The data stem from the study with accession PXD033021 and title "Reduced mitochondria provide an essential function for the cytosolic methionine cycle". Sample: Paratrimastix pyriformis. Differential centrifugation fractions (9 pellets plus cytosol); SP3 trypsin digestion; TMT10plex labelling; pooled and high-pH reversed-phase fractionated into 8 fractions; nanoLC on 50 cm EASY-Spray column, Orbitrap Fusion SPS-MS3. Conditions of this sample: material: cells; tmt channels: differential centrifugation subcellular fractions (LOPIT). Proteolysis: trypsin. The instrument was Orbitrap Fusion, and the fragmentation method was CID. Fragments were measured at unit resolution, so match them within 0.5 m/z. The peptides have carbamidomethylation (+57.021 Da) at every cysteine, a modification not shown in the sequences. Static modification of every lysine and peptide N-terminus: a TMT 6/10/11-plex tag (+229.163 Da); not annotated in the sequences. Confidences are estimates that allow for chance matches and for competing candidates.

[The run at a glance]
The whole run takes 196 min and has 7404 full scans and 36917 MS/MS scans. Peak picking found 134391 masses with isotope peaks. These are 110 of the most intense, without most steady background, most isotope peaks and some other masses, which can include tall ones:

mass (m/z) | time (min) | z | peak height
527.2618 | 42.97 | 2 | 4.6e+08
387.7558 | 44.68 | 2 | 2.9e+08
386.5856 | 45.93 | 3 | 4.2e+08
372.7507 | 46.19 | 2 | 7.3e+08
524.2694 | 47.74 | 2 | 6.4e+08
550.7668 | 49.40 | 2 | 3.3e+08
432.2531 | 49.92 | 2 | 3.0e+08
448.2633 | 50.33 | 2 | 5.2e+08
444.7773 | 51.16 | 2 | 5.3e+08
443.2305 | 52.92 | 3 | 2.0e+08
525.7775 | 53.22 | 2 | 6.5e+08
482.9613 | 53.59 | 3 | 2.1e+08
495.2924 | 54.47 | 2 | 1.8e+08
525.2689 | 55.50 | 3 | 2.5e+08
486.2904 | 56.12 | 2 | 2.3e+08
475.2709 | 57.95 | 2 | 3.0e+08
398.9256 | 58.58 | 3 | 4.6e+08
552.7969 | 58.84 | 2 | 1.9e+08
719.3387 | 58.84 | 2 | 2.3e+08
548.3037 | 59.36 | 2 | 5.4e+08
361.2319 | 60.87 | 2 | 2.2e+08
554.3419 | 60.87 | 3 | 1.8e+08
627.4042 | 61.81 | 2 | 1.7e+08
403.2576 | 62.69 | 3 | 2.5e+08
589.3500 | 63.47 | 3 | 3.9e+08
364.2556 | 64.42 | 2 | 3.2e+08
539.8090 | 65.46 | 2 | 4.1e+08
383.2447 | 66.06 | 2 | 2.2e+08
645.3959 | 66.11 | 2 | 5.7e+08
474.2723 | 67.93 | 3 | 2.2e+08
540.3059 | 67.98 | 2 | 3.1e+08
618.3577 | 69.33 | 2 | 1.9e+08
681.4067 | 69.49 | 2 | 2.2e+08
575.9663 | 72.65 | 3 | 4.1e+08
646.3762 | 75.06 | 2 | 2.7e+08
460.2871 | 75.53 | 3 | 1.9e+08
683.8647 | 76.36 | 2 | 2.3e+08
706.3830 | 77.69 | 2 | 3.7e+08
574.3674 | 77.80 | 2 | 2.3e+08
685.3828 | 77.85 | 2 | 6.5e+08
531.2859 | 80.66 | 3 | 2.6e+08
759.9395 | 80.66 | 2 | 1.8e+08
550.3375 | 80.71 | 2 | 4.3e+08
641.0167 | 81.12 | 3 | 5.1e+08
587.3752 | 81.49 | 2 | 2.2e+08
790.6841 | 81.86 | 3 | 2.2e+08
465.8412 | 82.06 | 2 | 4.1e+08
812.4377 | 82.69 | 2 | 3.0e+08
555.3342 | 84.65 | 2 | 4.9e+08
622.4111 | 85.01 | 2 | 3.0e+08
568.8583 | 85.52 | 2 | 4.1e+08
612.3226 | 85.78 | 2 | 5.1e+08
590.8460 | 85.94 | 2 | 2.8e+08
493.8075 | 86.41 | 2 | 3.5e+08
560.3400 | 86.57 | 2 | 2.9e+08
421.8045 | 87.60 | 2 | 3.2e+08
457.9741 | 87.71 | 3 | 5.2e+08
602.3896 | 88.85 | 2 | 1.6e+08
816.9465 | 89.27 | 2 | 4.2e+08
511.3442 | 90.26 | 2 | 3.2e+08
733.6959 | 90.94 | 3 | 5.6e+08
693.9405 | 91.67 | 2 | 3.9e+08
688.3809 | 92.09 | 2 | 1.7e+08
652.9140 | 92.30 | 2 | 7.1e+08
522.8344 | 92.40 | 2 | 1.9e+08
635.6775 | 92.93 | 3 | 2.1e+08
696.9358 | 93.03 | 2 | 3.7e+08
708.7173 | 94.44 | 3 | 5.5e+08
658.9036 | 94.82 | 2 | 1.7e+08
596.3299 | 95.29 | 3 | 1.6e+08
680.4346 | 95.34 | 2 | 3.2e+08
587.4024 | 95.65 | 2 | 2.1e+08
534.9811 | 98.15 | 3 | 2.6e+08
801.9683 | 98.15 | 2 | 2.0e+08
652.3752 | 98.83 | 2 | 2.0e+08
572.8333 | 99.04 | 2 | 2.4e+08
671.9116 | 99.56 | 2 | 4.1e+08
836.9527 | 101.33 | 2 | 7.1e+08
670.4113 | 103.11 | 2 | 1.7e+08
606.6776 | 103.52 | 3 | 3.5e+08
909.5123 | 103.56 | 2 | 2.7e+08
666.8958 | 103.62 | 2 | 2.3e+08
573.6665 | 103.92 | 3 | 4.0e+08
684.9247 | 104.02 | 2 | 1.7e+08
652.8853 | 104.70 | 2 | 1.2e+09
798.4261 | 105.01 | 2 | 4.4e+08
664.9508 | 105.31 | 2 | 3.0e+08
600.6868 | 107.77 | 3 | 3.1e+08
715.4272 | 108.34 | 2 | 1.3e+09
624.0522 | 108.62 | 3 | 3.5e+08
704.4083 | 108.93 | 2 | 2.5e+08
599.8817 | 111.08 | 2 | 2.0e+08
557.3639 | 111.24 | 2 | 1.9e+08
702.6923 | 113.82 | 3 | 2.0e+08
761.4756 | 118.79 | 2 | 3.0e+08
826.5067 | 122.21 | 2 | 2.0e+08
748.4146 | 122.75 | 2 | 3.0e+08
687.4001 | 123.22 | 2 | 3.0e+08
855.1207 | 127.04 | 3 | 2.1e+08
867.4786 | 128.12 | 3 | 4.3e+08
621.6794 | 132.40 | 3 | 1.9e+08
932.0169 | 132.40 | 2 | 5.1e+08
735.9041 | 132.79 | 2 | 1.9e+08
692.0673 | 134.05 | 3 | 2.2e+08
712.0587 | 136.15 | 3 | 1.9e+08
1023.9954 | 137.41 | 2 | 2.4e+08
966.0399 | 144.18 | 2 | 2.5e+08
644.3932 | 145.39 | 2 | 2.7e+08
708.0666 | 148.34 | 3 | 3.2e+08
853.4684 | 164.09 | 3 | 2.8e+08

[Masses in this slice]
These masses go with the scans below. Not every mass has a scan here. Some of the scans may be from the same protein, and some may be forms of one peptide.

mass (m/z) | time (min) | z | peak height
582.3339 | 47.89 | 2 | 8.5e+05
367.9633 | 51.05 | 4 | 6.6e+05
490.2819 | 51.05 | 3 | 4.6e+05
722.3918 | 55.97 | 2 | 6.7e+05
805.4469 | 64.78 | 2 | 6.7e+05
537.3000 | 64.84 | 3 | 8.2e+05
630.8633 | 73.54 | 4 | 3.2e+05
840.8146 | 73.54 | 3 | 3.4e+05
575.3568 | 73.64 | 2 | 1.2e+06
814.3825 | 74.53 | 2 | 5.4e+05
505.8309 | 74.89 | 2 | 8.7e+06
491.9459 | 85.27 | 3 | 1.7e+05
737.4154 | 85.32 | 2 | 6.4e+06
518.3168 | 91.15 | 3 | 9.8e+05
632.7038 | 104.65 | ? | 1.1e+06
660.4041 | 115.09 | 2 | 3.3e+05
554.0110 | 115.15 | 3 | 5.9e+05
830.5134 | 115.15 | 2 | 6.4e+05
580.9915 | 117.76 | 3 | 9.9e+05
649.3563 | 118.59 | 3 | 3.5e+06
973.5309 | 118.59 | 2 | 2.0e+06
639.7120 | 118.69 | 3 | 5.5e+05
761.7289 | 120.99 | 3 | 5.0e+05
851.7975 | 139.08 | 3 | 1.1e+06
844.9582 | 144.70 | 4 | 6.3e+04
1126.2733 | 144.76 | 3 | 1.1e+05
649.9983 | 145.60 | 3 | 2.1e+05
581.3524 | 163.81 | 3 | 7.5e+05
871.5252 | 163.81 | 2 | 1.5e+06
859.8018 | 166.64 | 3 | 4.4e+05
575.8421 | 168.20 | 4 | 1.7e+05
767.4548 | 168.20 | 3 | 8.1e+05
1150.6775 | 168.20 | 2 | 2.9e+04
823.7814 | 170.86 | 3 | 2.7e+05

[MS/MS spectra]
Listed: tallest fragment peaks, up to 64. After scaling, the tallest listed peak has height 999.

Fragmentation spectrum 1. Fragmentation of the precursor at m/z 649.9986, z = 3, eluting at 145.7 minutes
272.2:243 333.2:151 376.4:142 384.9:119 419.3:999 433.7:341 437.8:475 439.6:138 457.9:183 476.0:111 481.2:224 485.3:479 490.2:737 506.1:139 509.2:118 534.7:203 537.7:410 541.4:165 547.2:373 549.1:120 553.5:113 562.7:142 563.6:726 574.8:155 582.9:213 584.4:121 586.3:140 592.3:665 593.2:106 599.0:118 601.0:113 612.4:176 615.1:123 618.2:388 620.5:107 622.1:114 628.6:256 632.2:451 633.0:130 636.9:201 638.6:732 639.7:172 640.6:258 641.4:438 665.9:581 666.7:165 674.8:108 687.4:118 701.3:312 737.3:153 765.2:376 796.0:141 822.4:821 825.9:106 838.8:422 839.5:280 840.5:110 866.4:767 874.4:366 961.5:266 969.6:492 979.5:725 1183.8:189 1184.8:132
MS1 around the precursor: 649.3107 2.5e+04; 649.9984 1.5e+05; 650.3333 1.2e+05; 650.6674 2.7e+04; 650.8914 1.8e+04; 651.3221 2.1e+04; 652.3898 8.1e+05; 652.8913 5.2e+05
Potential peptides:
- TDYGAEIFGFAQFPR, probability 0.99
Protein: Uncharacterized protein (PAPYR_6607, A0ABQ8UET5)
Peak labels: 272.2 (y2), 419.3 (y3), 481.2 (b7-H2O++), 485.3 (y8++), 490.2 (b7++), 547.2 (y4), 563.6 (b8++), 592.3 (b9++), 618.2 (y5), 665.9 (b10++), 701.3 (b11++), 737.3 (b5), 765.2 (y6 or b12++), 822.4 (y7), 838.8 (b13++), 866.4 (b6), 961.5 (b7-H2O), 969.6 (y8), 979.5 (b7)

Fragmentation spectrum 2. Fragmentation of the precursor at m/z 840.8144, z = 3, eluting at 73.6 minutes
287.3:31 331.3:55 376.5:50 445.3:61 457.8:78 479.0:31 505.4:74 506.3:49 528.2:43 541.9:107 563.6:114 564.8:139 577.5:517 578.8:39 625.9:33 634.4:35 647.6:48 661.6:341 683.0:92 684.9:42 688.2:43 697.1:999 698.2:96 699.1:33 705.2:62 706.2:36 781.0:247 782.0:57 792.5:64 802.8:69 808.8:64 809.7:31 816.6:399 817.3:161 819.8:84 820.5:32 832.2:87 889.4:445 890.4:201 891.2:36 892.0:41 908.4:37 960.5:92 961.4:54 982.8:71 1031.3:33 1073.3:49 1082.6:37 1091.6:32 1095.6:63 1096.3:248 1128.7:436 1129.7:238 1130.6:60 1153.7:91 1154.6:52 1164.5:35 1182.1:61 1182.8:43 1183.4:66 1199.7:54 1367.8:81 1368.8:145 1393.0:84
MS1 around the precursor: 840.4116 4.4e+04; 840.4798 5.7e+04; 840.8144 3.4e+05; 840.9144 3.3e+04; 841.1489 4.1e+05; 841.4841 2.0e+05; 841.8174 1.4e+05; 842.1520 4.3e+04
Potential peptides:
- TPEKPAAPAAPAAPSAEEK, probability 0.99
Protein: PH domain-containing protein (PAPYR_1382, A0ABQ8UVQ2)
Peak labels: 331.3 (b1), 376.5 (y1), 445.3 (y6++), 457.8 (b4++), 505.4 (y2), 541.9 (b6++), 564.8 (y9++), 577.5 (b7++), 625.9 (b8++), 634.4 (y3), 661.6 (b9++), 697.1 (b10++), 781.0 (b12++), 792.5 (y5), 816.6 (b13++), 889.4 (y6), 890.4 (y6 isotope), 960.5 (y7), 961.4 (y7 isotope), 982.8 (y16++), 1073.3 (b18++), 1082.6 (b6), 1095.6 (y18++), 1128.7 (y9), 1129.7 (y9 isotope), 1153.7 (b7), 1154.6 (b7 isotope), 1199.7 (y10), 1367.8 (y12), 1393.0 (b10)

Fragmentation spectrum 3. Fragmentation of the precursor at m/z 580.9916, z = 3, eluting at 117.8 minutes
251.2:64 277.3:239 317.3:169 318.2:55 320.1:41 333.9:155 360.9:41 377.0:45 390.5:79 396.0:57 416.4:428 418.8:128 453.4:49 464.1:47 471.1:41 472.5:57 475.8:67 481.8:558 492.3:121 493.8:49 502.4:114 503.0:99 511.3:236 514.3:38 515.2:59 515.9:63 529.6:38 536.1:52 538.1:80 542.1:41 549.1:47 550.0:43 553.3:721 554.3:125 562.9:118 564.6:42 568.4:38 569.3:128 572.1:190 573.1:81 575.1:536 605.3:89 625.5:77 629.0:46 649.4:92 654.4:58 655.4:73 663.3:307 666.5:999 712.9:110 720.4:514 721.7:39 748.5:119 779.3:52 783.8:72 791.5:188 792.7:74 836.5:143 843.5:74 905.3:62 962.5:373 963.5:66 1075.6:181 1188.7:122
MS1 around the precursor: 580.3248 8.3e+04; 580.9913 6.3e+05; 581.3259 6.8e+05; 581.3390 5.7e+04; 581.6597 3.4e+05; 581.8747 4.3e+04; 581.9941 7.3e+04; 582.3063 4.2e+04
Potential peptides:
- FDIDANGILHVAAR, probability 0.99
Protein: Heat shock protein 70 (PAPYR_2959, A0ABQ8URM6)
Peak labels: 277.3 (y5++), 317.3 (y3), 333.9 (y6++), 390.5 (y7++), 416.4 (y4), 418.8 (y8++), 475.8 (y9++), 481.8 (b7++), 492.3 (b2), 511.3 (y10++), 553.3 (y5), 554.3 (y5 isotope), 575.1 (precursor-H2O+++), 605.3 (b3), 625.5 (y12++), 649.4 (y6-NH3), 663.3 (b10++), 666.5 (y6), 712.9 (b11++), 720.4 (b4), 748.5 (b12++), 791.5 (b5), 836.5 (y8), 962.5 (b7), 963.5 (b7 isotope), 1075.6 (b8), 1188.7 (b9)

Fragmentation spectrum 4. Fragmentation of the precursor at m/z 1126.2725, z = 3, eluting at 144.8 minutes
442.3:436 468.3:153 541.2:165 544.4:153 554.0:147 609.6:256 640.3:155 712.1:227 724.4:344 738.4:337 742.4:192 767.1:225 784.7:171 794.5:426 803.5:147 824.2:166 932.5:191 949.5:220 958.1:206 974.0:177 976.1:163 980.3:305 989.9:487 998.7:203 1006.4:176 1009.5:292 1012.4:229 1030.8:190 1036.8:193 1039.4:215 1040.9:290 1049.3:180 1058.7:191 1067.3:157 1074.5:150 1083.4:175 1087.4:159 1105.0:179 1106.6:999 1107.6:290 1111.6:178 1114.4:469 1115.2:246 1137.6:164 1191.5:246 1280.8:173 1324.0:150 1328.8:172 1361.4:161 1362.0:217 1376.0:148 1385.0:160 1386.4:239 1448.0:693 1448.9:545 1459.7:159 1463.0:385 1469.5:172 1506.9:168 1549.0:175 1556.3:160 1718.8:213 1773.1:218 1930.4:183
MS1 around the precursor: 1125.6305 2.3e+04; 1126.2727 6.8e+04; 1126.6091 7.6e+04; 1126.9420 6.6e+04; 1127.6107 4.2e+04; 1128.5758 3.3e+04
Potential peptides:
- TFMPGETLPSATPVIGTPAPTPELGAATPAVR, probability 0.90
Protein: CNH domain-containing protein (PAPYR_4452, A0ABQ8UPQ9)
Peak labels: 442.3 (y4), 609.6 (b3), 742.4 (y8), 803.5 (y17++), 958.1 (y20++), 1040.9 (b19-H2O++), 1106.6 (b8), 1107.6 (b8 isotope), 1362.0 (b11), 1376.0 (y29-H2O++), 1385.0 (y29++), 1448.0 (y15), 1448.9 (y15 isotope), 1459.7 (b28-H2O++), 1463.0 (b12), 1549.0 (y16)

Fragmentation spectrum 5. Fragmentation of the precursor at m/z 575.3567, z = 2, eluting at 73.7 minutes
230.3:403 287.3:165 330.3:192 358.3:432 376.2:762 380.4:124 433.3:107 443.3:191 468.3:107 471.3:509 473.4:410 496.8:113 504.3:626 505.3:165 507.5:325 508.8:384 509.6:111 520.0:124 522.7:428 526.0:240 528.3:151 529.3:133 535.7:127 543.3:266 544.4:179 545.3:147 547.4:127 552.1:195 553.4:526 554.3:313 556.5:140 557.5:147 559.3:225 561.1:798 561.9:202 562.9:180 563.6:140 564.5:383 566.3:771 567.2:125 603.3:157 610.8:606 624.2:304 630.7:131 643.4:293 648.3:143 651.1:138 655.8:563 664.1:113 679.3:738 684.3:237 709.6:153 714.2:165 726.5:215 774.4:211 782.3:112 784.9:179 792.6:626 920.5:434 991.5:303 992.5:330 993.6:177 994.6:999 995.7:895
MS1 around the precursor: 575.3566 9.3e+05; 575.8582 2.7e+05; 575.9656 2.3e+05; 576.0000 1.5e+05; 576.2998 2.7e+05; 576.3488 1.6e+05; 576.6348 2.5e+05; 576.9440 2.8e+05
Potential peptides:
- GALTAMK, probability 0.55
Protein: Uncharacterized protein (PAPYR_6607, A0ABQ8UET5), if the peptide is right
Peak labels: 287.3 (b1), 330.3 (a2), 358.3 (b2), 376.2 (y1), 443.3 (a3), 471.3 (b3), 507.5 (y2), 566.3 (precursor-H2O++), 643.4 (b5), 679.3 (y4), 774.4 (b6), 792.6 (y5)

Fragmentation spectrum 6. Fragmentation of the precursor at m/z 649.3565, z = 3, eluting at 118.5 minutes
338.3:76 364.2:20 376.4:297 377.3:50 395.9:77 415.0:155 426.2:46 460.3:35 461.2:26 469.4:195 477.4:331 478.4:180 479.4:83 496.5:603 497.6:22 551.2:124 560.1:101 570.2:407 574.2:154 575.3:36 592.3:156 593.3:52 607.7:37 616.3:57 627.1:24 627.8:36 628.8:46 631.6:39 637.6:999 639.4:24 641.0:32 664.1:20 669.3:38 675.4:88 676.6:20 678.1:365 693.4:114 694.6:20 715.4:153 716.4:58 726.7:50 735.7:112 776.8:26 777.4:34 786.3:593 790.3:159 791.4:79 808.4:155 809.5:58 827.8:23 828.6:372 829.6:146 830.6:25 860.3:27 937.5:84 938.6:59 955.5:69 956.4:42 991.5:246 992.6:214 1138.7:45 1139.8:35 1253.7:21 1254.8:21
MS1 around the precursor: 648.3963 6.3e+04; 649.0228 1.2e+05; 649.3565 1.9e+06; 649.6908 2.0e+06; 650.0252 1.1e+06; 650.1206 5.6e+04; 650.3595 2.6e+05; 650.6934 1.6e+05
Potential peptides:
- VTGEVLYFDTDTK, probability 0.99
Protein: PH domain-containing protein (PAPYR_1382, A0ABQ8UVQ2)
Peak labels: 376.4 (y1), 377.3 (y1 isotope), 415.0 (b6++), 460.3 (y2-NH3), 469.4 (y6-H2O++ or b3-H2O), 477.4 (y2), 496.5 (b7++), 560.1 (y7++), 570.2 (b8++), 592.3 (y3), 593.3 (y3 isotope), 675.4 (y4-H2O), 678.1 (b10++), 693.4 (y4), 694.6 (y4 isotope), 715.4 (b5), 716.4 (b5 isotope), 735.7 (b11++), 786.3 (b12++), 790.3 (y5-H2O), 808.4 (y5), 828.6 (b6), 829.6 (b6 isotope), 937.5 (y6-H2O), 938.6 (y6-H2O isotope), 955.5 (y6), 956.4 (y6 isotope), 991.5 (b7), 1138.7 (b8), 1139.8 (b8 isotope), 1253.7 (b9), 1254.8 (b9 isotope)

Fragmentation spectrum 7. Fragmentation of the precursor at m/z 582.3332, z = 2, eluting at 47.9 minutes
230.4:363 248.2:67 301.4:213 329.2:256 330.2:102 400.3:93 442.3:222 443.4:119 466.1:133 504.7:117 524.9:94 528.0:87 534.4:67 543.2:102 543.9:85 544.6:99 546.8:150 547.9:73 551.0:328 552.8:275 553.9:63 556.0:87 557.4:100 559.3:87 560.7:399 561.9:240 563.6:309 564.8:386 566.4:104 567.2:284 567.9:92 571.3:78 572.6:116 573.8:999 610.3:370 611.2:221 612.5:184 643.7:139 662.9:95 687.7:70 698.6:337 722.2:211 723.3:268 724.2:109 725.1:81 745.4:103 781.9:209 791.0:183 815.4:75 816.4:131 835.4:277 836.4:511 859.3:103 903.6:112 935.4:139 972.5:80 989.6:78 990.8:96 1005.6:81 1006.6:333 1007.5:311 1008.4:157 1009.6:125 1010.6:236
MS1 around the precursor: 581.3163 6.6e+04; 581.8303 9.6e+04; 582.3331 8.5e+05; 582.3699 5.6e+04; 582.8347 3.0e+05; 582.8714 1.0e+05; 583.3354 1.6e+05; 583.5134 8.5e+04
Potential peptides:
- VLTSGGASSR, probability 0.90
Protein: a variant or close relative of Uncharacterized protein (PAPYR_4018, A0ABQ8UPH4)
Peak labels: 329.2 (b1), 442.3 (b2), 534.4 (y6), 543.2 (b3), 687.7 (b5), 722.2 (y8), 815.4 (b7), 835.4 (y9), 989.6 (b9)

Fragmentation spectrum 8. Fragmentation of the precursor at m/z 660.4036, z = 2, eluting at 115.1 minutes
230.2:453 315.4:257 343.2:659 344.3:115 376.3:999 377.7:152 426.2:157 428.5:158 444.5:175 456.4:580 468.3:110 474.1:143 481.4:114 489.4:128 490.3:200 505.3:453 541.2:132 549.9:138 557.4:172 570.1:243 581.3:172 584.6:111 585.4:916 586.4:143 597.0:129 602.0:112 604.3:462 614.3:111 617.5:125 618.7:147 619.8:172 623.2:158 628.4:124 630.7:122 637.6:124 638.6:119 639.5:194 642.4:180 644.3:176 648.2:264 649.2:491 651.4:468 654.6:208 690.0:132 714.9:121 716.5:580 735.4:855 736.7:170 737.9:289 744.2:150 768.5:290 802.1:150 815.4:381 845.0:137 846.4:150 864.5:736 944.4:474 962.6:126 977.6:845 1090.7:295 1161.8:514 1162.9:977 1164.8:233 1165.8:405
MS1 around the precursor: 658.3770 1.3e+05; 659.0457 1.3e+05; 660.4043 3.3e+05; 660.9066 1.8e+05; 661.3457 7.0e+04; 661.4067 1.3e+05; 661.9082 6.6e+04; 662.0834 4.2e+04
Potential peptides:
- LLEMVEK, probability 0.99
Protein: Uncharacterized protein (PAPYR_7992, A0ABQ8UBM4)
Peak labels: 343.2 (b1), 376.3 (y1), 456.4 (b2), 489.4 (y6++), 505.3 (y2), 557.4 (a3), 585.4 (b3), 586.4 (b3 isotope), 604.3 (y3), 651.4 (precursor-H2O++), 716.5 (b4), 735.4 (y4), 815.4 (b5), 864.5 (y5), 944.4 (b6), 977.6 (y6)

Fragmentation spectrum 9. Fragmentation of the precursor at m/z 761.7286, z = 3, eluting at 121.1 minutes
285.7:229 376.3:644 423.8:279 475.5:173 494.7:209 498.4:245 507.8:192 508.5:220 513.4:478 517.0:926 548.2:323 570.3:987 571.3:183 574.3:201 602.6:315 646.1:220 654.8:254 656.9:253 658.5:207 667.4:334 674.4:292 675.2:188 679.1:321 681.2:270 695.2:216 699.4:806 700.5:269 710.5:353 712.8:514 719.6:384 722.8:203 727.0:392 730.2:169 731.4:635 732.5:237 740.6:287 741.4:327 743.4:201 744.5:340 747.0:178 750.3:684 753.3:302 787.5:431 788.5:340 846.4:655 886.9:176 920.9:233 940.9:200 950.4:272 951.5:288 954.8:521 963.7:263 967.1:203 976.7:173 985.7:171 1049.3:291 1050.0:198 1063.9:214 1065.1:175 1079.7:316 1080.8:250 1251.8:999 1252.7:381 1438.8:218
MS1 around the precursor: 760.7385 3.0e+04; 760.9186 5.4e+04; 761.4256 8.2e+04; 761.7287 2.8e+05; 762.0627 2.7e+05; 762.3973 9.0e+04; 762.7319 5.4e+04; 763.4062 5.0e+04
Potential peptides:
- TITEIYEGDWFEGHK, probability 0.99
Protein: Phosphatidylinositol-4-phosphate 5-kinase (PAPYR_3953, A0ABQ8UL14)
Peak labels: 285.7 (y3++), 376.3 (y1), 423.8 (y5++), 513.4 (y2), 517.0 (y6++), 570.3 (y3), 571.3 (y3 isotope), 574.3 (y7++), 602.6 (y8++), 658.5 (y9-H2O++), 667.4 (y9++), 674.4 (b4), 699.4 (y4), 700.5 (y4 isotope), 710.5 (b10-H2O++), 719.6 (b10++), 787.5 (b5), 846.4 (y5), 920.9 (y13++), 950.4 (b6), 954.8 (b14++), 1079.7 (b7), 1080.8 (b7 isotope), 1251.8 (b9), 1252.7 (b9 isotope)

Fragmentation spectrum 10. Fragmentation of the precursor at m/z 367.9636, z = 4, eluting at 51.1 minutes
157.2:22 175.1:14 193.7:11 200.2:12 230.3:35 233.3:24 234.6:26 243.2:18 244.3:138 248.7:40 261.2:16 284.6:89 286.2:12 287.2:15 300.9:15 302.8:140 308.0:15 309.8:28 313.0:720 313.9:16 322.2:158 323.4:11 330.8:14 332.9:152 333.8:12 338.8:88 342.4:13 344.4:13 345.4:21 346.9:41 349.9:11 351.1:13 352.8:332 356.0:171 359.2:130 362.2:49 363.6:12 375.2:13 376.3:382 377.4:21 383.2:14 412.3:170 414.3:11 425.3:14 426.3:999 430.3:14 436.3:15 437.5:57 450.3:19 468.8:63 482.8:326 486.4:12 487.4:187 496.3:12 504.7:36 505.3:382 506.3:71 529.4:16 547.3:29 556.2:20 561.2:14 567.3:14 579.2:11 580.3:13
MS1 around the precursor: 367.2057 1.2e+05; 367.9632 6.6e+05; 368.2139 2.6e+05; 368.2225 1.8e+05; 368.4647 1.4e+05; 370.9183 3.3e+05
Potential peptides:
- EHAHFLEK, probability 0.99
Protein: Uncharacterized protein (PAPYR_4018, A0ABQ8UPH4)
Peak labels: 248.7 (b2++), 284.6 (b3++ or b5+++), 309.8 (y3++), 322.2 (b6+++), 352.8 (b4++), 359.2 (b1), 376.3 (y1), 377.4 (y1 isotope), 426.3 (b5++), 482.8 (b6++), 487.4 (y6++ or y2-H2O), 505.3 (y2), 506.3 (y2 isotope)

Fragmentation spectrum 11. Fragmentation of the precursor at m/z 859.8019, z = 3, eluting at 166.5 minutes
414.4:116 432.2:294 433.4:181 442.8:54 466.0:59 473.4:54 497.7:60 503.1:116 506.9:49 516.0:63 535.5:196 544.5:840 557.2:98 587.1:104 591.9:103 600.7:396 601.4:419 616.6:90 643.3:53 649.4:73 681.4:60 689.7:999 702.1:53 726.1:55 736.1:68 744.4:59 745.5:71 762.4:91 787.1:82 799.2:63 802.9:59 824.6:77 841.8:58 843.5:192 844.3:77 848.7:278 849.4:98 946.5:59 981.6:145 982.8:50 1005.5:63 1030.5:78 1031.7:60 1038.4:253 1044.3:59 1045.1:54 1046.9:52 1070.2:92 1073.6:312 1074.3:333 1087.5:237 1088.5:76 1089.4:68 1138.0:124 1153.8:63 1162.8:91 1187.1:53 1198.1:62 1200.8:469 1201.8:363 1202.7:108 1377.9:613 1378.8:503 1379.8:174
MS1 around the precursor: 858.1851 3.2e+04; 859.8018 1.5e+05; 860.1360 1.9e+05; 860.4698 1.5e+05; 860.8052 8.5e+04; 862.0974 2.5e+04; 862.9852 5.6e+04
Potential peptides:
- VGVSATTGQGIPQFFELLAGAER, probability 0.90
Protein: GPN-loop GTPase 1 (PAPYR_3078, A0ABQ8UQP3)
Peak labels: 432.2 (y4), 503.1 (y5), 591.9 (b11-H2O++), 600.7 (b11++), 643.3 (b5), 649.4 (b12++), 689.7 (y12++), 744.4 (b6), 787.1 (b14++), 981.6 (b17++), 1005.5 (y9), 1030.5 (b9), 1073.6 (b19++), 1087.5 (b10), 1088.5 (b10 isotope), 1138.0 (b21++), 1200.8 (b11), 1201.8 (b11 isotope), 1377.9 (y12), 1378.8 (y12 isotope)

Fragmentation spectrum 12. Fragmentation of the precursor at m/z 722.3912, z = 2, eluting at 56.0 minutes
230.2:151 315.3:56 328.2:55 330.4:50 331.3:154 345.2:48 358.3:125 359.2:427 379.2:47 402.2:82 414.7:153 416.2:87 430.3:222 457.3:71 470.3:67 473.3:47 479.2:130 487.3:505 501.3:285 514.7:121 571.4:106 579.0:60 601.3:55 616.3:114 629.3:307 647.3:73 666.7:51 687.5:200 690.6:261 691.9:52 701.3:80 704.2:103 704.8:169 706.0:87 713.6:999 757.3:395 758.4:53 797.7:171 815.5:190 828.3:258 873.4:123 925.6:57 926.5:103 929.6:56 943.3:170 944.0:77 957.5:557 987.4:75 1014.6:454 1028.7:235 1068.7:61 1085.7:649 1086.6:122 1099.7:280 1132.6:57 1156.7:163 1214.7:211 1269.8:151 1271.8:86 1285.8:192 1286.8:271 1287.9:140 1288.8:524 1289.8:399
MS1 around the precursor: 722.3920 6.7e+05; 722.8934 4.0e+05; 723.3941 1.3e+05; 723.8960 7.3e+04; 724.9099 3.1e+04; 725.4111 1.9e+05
Potential peptides:
- EAAQQAEAAGLR, probability 0.99
Protein: Uncharacterized protein (PAPYR_10202, A0ABQ8U890)
Peak labels: 328.2 (y3-NH3), 331.3 (a1), 345.2 (y3), 359.2 (b1), 402.2 (a2), 416.2 (y4), 430.3 (b2), 470.3 (y5-NH3), 473.3 (a3), 487.3 (y5), 501.3 (b3), 601.3 (a4), 616.3 (y6), 629.3 (b4), 687.5 (y7), 713.6 (precursor-H2O++), 757.3 (b5), 758.4 (b5 isotope), 815.5 (y8), 828.3 (b6), 925.6 (y9-H2O), 926.5 (y9-NH3), 929.6 (a7), 943.3 (y9), 957.5 (b7), 1014.6 (y10), 1028.7 (b8), 1068.7 (y11-NH3), 1085.7 (y11), 1086.6 (y11 isotope), 1099.7 (b9), 1156.7 (b10), 1269.8 (b11)

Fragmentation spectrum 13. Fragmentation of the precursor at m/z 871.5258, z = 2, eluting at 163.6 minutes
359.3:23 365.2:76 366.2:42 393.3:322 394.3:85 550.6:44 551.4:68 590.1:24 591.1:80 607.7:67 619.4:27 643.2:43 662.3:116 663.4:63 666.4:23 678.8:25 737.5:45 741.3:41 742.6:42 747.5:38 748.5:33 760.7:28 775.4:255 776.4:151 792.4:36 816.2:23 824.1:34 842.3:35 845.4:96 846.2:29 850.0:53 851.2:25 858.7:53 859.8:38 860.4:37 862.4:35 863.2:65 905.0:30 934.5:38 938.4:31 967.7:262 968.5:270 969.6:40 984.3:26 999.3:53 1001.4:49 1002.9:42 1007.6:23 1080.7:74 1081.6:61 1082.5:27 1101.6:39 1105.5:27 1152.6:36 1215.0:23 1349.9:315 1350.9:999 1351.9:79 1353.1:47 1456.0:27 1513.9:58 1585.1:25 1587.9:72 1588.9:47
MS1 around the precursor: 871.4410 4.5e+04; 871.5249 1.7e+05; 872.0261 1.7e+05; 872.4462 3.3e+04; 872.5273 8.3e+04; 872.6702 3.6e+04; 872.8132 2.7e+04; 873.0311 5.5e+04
Potential peptides:
- YPTAIPEVLAAVLR, probability 0.90
Protein: Uncharacterized protein (PAPYR_8557, A0ABQ8UAD4)
Peak labels: 365.2 (a1), 393.3 (b1), 394.3 (b1 isotope), 591.1 (b3), 662.3 (b4), 663.4 (b4 isotope), 741.3 (y7), 747.5 (a5), 775.4 (b5), 776.4 (b5 isotope), 967.7 (y9), 1001.4 (b7), 1080.7 (y10), 1081.6 (y10 isotope), 1349.9 (y13)

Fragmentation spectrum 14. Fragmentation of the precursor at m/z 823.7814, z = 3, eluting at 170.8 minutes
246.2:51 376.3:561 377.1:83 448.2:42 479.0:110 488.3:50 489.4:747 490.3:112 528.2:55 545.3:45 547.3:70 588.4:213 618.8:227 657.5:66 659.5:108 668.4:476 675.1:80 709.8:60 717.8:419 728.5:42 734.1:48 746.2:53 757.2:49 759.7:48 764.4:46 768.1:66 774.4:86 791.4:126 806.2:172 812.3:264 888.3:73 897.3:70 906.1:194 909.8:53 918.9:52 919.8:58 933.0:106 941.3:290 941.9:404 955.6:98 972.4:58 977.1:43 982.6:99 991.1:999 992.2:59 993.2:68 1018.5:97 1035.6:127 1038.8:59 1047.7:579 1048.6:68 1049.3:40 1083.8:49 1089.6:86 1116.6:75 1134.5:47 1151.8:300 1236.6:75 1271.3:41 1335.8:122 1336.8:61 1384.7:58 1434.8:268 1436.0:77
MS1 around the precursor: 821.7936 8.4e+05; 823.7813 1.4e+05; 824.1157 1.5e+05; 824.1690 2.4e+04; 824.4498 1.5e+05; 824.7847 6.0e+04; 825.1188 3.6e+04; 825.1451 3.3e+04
Potential peptides:
- TSNN[+0.9840]VIDDFVVFNDAVLK, probability 0.45
- TSN[+0.9840]NVIDDFVVFNDAVLK, probability 0.45
Protein: Proteasomal ubiquitin receptor ADRM1 (PAPYR_10377, A0ABQ8U638)
Peak labels, taking the likeliest candidate: 376.3 (y1), 377.1 (y1 isotope), 489.4 (y2), 490.3 (y2 isotope), 588.4 (y3), 618.8 (b9++), 659.5 (y4), 668.4 (b10++), 717.8 (b11++), 774.4 (y5), 791.4 (b12++), 806.2 (y12++), 906.1 (b14++), 933.0 (b15-H2O++ or b15-NH3++), 941.9 (b15++), 991.1 (b16++), 1035.6 (y7), 1047.7 (b17++), 1089.6 (b8), 1116.6 (y8-H2O), 1236.6 (b9), 1335.8 (b10), 1336.8 (b10 isotope), 1434.8 (b11), 1436.0 (b11 isotope)

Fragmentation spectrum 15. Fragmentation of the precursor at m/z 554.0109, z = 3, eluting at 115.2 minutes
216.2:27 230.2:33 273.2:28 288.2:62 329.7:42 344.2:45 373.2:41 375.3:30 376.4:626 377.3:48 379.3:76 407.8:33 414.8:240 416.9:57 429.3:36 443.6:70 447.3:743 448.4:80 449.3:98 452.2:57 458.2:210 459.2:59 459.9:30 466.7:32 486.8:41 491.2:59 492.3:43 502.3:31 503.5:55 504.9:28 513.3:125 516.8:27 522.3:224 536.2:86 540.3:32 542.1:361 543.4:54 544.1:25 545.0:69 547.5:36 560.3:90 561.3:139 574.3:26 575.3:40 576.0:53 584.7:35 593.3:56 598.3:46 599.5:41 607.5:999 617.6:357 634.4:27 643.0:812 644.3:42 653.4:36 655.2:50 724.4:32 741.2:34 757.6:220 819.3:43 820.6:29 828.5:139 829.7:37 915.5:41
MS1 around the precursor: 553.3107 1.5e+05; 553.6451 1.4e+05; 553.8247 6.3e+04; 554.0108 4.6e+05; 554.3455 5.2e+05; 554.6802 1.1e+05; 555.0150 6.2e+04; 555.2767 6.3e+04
Potential peptides:
- AFLPVASQGLAK, probability 0.99
Protein: Uncharacterized protein (PAPYR_4018, A0ABQ8UPH4)
Peak labels: 376.4 (y1), 377.3 (y1 isotope), 414.8 (b6++), 416.9 (y6++), 447.3 (y2), 449.3 (b7-H2O++), 458.2 (b7++), 513.3 (b8-H2O++), 522.3 (b8++), 560.3 (y3), 561.3 (b3), 617.6 (y4), 643.0 (b11++), 757.6 (b5), 828.5 (b6), 829.7 (b6 isotope), 915.5 (b7)

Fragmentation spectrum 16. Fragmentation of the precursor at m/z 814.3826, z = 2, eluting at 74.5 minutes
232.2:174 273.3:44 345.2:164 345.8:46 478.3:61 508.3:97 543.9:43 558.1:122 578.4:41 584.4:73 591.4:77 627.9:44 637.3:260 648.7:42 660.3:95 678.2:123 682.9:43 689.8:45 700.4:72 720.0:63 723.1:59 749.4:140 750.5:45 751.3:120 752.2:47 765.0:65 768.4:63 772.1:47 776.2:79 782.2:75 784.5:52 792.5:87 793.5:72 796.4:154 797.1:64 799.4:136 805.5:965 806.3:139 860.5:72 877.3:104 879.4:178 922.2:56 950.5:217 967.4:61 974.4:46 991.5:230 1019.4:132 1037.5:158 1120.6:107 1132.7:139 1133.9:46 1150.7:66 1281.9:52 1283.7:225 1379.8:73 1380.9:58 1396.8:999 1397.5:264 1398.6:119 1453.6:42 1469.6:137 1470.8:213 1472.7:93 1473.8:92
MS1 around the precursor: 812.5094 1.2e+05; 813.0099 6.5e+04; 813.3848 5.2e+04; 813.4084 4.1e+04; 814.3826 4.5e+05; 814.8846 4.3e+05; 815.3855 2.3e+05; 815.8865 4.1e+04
Potential peptides:
- DYENQASLMDGR, probability 0.99
Protein: Uncharacterized protein (PAPYR_4018, A0ABQ8UPH4)
Peak labels: 232.2 (y2), 345.2 (b1), 478.3 (y4), 508.3 (b2), 591.4 (y5), 637.3 (b3), 660.3 (y6-H2O), 678.2 (y6), 749.4 (y7), 750.5 (y7 isotope), 751.3 (b4), 752.2 (b4 isotope), 805.5 (precursor-H2O++), 860.5 (y8-NH3), 877.3 (y8), 879.4 (b5), 950.5 (b6), 974.4 (y9-NH3), 991.5 (y9), 1019.4 (b7-H2O), 1037.5 (b7), 1120.6 (y10), 1132.7 (b8-H2O), 1133.9 (b8-H2O isotope), 1150.7 (b8), 1283.7 (y11), 1396.8 (b10), 1453.6 (b11)

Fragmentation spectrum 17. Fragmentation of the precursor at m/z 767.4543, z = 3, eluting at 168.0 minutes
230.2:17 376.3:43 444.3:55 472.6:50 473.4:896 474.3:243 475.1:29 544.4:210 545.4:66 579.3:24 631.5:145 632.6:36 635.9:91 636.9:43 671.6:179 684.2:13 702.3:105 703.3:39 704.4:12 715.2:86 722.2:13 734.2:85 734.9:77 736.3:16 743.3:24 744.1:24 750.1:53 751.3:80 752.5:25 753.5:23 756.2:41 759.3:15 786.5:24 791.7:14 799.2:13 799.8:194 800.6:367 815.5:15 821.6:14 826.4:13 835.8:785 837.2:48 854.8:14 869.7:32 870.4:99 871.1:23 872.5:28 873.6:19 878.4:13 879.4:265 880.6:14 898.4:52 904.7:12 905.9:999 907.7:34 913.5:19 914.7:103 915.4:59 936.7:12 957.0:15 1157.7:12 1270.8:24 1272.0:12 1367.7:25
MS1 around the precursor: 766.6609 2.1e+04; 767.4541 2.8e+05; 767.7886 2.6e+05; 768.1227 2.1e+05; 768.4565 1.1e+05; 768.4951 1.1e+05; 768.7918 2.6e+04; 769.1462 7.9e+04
Potential peptides:
- TLPPLFMQLASGIASAPK, probability 0.99
Protein: PH domain-containing protein (PAPYR_1382, A0ABQ8UVQ2)
Peak labels: 376.3 (y1), 444.3 (b2), 473.4 (y2), 474.3 (y2 isotope), 544.4 (y3), 545.4 (y3 isotope), 631.5 (y4), 632.6 (y4 isotope), 635.9 (b9++), 671.6 (b10++), 702.3 (y5 or y12++), 715.2 (b11++), 743.3 (b12++), 751.3 (b5), 752.5 (b5 isotope), 799.8 (b13++), 835.8 (b14++), 872.5 (y7), 873.6 (y7 isotope), 879.4 (b15++), 898.4 (b6), 905.9 (b16-H2O++), 914.7 (b16++), 1270.8 (b9)

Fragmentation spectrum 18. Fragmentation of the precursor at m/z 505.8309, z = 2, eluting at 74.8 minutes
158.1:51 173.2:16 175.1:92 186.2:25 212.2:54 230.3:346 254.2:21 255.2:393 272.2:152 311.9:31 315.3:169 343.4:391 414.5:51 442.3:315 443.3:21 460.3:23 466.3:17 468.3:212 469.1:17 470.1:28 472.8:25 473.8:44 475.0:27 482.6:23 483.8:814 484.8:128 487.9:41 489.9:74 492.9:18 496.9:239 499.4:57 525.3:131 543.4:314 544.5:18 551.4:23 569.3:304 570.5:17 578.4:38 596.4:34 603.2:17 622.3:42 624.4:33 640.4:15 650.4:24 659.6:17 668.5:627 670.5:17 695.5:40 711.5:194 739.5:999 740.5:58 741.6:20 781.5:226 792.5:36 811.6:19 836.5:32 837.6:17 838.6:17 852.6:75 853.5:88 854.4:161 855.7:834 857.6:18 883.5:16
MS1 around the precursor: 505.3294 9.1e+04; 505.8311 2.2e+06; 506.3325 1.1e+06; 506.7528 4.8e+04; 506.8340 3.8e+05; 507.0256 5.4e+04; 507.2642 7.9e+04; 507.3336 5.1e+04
Potential peptides:
- LVTPVPR, probability 0.99
Protein: Proteasomal ubiquitin receptor ADRM1 (PAPYR_10377, A0ABQ8U638)
Peak labels: 158.1 (y1-NH3), 175.1 (y1), 254.2 (y2-H2O), 272.2 (y2), 315.3 (a1), 343.4 (b1), 442.3 (b2), 443.3 (b2 isotope), 468.3 (y4), 469.1 (y4 isotope), 496.9 (precursor-H2O++), 525.3 (b3-H2O), 543.4 (b3), 544.5 (b3 isotope), 551.4 (y5-H2O), 569.3 (y5), 570.5 (y5 isotope), 640.4 (b4), 650.4 (y6-H2O), 668.5 (y6), 711.5 (a5), 739.5 (b5), 740.5 (b5 isotope), 836.5 (b6), 837.6 (b6 isotope)

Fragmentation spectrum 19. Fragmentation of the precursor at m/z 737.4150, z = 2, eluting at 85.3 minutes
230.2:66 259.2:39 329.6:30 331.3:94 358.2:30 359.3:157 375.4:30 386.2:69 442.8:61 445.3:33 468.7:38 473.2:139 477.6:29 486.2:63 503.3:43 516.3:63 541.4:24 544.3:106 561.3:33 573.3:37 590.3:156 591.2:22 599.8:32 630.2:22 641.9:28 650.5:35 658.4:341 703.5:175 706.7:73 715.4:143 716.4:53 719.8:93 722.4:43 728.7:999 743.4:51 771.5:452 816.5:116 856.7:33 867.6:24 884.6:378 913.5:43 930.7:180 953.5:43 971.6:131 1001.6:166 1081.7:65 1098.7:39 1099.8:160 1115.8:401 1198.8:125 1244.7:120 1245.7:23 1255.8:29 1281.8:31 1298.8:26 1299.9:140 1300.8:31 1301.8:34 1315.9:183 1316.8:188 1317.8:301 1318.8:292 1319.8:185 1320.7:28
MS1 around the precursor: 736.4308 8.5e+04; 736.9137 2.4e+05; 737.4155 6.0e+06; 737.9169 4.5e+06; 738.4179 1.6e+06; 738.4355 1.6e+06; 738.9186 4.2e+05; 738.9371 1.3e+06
Potential peptides:
- ENANLLSQVTR, probability 0.99
Protein: PH domain-containing protein (PAPYR_1382, A0ABQ8UVQ2)
Peak labels: 259.2 (y2-NH3), 331.3 (a1), 358.2 (y3-NH3), 359.3 (b1), 375.4 (y3), 445.3 (a2), 473.2 (b2), 503.3 (y4), 516.3 (a3), 544.3 (b3), 590.3 (y5), 591.2 (y5 isotope), 658.4 (b4), 703.5 (y6), 728.7 (precursor-H2O++), 771.5 (b5), 816.5 (y7), 856.7 (a6), 867.6 (b6-NH3), 884.6 (b6), 913.5 (y8-NH3), 930.7 (y8), 953.5 (b7-H2O), 971.6 (b7), 1001.6 (y9), 1081.7 (b8-H2O), 1098.7 (y10-NH3), 1099.8 (b8), 1115.8 (y10), 1198.8 (b9), 1281.8 (b10-H2O), 1299.9 (b10), 1300.8 (b10 isotope)

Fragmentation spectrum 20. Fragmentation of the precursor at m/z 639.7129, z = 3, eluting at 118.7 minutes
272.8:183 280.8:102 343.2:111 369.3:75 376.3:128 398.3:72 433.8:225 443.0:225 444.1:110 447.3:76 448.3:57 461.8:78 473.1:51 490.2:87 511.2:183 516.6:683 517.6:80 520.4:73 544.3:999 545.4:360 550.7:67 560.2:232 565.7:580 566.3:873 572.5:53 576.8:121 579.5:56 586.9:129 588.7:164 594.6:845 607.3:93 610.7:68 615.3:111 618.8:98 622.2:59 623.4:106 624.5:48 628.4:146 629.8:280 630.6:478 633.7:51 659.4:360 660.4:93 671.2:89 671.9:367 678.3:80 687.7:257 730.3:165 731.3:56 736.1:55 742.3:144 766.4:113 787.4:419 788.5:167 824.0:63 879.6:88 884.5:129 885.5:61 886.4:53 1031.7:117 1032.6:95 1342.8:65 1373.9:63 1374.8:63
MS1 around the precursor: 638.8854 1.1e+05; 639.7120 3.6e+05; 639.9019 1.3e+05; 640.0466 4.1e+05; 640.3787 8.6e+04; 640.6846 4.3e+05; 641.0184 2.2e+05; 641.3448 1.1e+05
Potential peptides:
- VAALQTAFVGADPAK, probability 0.99
Protein: PH domain-containing protein (PAPYR_1382, A0ABQ8UVQ2)
Peak labels: 272.8 (y3++), 376.3 (y1), 433.8 (b7-H2O++), 443.0 (b7++), 447.3 (y2), 516.6 (b8++), 544.3 (y3), 545.4 (y3 isotope), 566.3 (b9++), 594.6 (b10++), 629.8 (b11++), 633.7 (precursor-H2O+++), 659.4 (y4), 660.4 (y4 isotope), 678.3 (b12-H2O++), 687.7 (b12++), 730.3 (y5), 731.3 (y5 isotope), 736.1 (b13++), 787.4 (y6), 788.5 (y6 isotope), 884.5 (b7), 885.5 (b7 isotope), 1031.7 (b8), 1032.6 (b8 isotope), 1373.9 (b12), 1374.8 (b12 isotope)

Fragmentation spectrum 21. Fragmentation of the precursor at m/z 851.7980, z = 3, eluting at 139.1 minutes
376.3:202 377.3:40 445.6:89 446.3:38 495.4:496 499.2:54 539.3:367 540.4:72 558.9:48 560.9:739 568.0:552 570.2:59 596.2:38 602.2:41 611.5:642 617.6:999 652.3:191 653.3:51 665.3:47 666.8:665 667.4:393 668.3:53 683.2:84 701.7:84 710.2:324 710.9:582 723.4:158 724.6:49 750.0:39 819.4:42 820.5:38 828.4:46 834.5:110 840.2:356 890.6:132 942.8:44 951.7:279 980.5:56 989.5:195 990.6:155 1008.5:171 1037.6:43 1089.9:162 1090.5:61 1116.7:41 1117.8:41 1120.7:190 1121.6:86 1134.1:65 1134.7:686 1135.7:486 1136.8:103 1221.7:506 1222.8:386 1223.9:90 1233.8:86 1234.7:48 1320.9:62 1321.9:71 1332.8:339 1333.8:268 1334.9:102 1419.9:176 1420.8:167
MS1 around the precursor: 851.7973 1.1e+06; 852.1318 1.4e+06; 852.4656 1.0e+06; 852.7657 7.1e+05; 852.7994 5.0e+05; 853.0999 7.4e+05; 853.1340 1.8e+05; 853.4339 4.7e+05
Potential peptides:
- AGQEGFAVMLVSPGEQALYK, probability 0.99
Protein: Uncharacterized protein (PAPYR_8557, A0ABQ8UAD4)
Peak labels: 376.3 (y1), 377.3 (y1 isotope), 495.4 (b8++), 539.3 (y2), 540.4 (y2 isotope), 560.9 (b9++), 568.0 (y8++), 611.5 (y9++), 617.6 (b10++), 666.8 (b11++), 701.7 (b12-H2O++), 710.9 (b12++), 723.4 (y4), 750.0 (b13-H2O++), 819.4 (b6), 834.5 (y5-NH3), 890.6 (b7), 951.7 (b17++), 980.5 (y6), 989.5 (b8), 990.6 (b8 isotope), 1008.5 (b18++), 1037.6 (y7), 1089.9 (b19++ or y18-H2O++), 1116.7 (y8-H2O), 1120.7 (b9), 1121.6 (b9 isotope), 1134.7 (y8), 1135.7 (y8 isotope), 1221.7 (y9), 1222.8 (y9 isotope), 1233.8 (b10), 1234.7 (b10 isotope), 1320.9 (y10), 1332.8 (b11), 1333.8 (b11 isotope), 1419.9 (b12), 1420.8 (b12 isotope)

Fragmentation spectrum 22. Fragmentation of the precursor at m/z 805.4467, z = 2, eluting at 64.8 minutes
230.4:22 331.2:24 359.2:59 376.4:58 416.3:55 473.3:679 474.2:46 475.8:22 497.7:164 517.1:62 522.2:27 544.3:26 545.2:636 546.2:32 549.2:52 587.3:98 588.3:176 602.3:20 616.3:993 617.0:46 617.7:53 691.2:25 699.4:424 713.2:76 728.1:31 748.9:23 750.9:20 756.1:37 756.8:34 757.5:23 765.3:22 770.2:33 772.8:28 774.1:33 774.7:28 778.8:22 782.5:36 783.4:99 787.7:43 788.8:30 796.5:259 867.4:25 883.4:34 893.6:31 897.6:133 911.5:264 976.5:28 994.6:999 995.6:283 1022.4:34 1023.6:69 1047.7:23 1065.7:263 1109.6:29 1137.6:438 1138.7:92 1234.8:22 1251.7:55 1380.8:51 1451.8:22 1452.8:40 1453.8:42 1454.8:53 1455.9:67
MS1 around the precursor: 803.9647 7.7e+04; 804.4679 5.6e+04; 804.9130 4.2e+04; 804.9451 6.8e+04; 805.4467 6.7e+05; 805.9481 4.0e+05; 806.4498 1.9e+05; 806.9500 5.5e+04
Potential peptides:
- EGEAPPTPEPK, probability 0.99
Protein: CNH domain-containing protein (PAPYR_4452, A0ABQ8UPQ9)
Peak labels: 331.2 (a1), 376.4 (y1), 416.3 (b2), 473.3 (y2), 474.2 (y2 isotope), 497.7 (y7++), 545.2 (b3), 546.2 (b3 isotope), 588.3 (a4), 602.3 (y3), 616.3 (b4), 699.4 (y4), 713.2 (b5), 783.4 (y5-NH3), 796.5 (precursor-H2O++), 897.6 (y6), 911.5 (b7), 976.5 (y7-H2O), 994.6 (y7), 995.6 (y7 isotope), 1047.7 (y8-H2O), 1065.7 (y8), 1109.6 (a9), 1137.6 (b9), 1138.7 (b9 isotope), 1251.7 (y10)

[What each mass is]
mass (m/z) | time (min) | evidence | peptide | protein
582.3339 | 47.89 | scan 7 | VLTSGGASSR | a variant or close relative of Uncharacterized protein (A0ABQ8UPH4)
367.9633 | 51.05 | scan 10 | EHAHFLEK | Uncharacterized protein (A0ABQ8UPH4)
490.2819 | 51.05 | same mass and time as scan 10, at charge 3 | EHAHFLEK | Uncharacterized protein (A0ABQ8UPH4)
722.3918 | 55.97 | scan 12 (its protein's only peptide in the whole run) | EAAQQAEAAGLR | Uncharacterized protein (A0ABQ8U890) (rests on one peptide)
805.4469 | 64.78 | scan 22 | EGEAPPTPEPK | CNH domain-containing protein (A0ABQ8UPQ9)
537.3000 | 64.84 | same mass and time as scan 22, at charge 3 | EGEAPPTPEPK | CNH domain-containing protein (A0ABQ8UPQ9)
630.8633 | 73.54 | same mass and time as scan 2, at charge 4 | TPEKPAAPAAPAAPSAEEK | PH domain-containing protein (A0ABQ8UVQ2)
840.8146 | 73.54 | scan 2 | TPEKPAAPAAPAAPSAEEK | PH domain-containing protein (A0ABQ8UVQ2)
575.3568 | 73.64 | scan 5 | GALTAMK (uncertain) | Uncharacterized protein (A0ABQ8UET5), if the peptide is right
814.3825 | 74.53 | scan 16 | DYENQASLMDGR | Uncharacterized protein (A0ABQ8UPH4)
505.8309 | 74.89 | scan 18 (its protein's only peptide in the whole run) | LVTPVPR | Proteasomal ubiquitin receptor ADRM1 (A0ABQ8U638) (rests on one peptide)
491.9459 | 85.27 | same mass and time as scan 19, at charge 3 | ENANLLSQVTR | PH domain-containing protein (A0ABQ8UVQ2)
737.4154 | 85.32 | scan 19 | ENANLLSQVTR | PH domain-containing protein (A0ABQ8UVQ2)
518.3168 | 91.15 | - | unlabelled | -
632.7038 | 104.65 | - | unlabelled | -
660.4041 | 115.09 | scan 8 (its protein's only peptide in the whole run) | LLEMVEK | Uncharacterized protein (A0ABQ8UBM4) (rests on one peptide)
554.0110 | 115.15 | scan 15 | AFLPVASQGLAK | Uncharacterized protein (A0ABQ8UPH4)
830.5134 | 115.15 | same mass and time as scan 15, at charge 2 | AFLPVASQGLAK | Uncharacterized protein (A0ABQ8UPH4)
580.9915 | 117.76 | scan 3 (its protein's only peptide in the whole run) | FDIDANGILHVAAR | Heat shock protein 70 (A0ABQ8URM6) (rests on one peptide)
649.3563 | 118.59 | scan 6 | VTGEVLYFDTDTK | PH domain-containing protein (A0ABQ8UVQ2)
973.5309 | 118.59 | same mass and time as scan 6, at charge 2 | VTGEVLYFDTDTK | PH domain-containing protein (A0ABQ8UVQ2)
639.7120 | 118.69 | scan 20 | VAALQTAFVGADPAK | PH domain-containing protein (A0ABQ8UVQ2)
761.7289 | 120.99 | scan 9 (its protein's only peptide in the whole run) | TITEIYEGDWFEGHK | Phosphatidylinositol-4-phosphate 5-kinase (A0ABQ8UL14) (rests on one peptide)
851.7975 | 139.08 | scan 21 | AGQEGFAVMLVSPGEQALYK | Uncharacterized protein (A0ABQ8UAD4)
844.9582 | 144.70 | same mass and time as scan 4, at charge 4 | TFMPGETLPSATPVIGTPAPTPELGAATPAVR | CNH domain-containing protein (A0ABQ8UPQ9)
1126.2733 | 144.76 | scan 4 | TFMPGETLPSATPVIGTPAPTPELGAATPAVR | CNH domain-containing protein (A0ABQ8UPQ9)
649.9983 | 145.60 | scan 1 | TDYGAEIFGFAQFPR | Uncharacterized protein (A0ABQ8UET5)
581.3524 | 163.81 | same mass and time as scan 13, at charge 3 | YPTAIPEVLAAVLR | Uncharacterized protein (A0ABQ8UAD4)
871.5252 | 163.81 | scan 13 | YPTAIPEVLAAVLR | Uncharacterized protein (A0ABQ8UAD4)
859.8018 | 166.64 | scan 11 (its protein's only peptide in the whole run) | VGVSATTGQGIPQFFELLAGAER | GPN-loop GTPase 1 (A0ABQ8UQP3) (rests on one peptide)
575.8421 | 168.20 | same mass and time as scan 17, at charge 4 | TLPPLFMQLASGIASAPK | PH domain-containing protein (A0ABQ8UVQ2)
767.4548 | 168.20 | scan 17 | TLPPLFMQLASGIASAPK | PH domain-containing protein (A0ABQ8UVQ2)
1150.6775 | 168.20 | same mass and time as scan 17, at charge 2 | TLPPLFMQLASGIASAPK | PH domain-containing protein (A0ABQ8UVQ2)
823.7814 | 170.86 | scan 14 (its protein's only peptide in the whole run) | TSNN[+0.9840]VIDDFVVFNDAVLK (site uncertain) | Proteasomal ubiquitin receptor ADRM1 (A0ABQ8U638) (rests on one peptide)

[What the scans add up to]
- Scans 2, 6, 17, 19 and 20: 5 peptides of PH domain-containing protein (PAPYR_1382, A0ABQ8UVQ2). These scans cover residues 34-46, 173-190, 199-209, 294-308 and 466-484 of its 556 residues.
- Scans 4 and 22: 2 peptides of CNH domain-containing protein (PAPYR_4452, A0ABQ8UPQ9). These scans cover residues 276-318 of its 624 residues.
- Scans 7, 10, 15 and 16: 4 peptides of Uncharacterized protein (PAPYR_4018, A0ABQ8UPH4) or of its close relatives.
- Scans 13 and 21: 2 peptides of Uncharacterized protein (PAPYR_8557, A0ABQ8UAD4). These scans cover residues 24-43 and 236-249 of its 275 residues.
- Scans 14 and 18: 2 peptides of Proteasomal ubiquitin receptor ADRM1 (PAPYR_10377, A0ABQ8U638). These scans cover residues 39-45 and 67-84 of its 315 residues.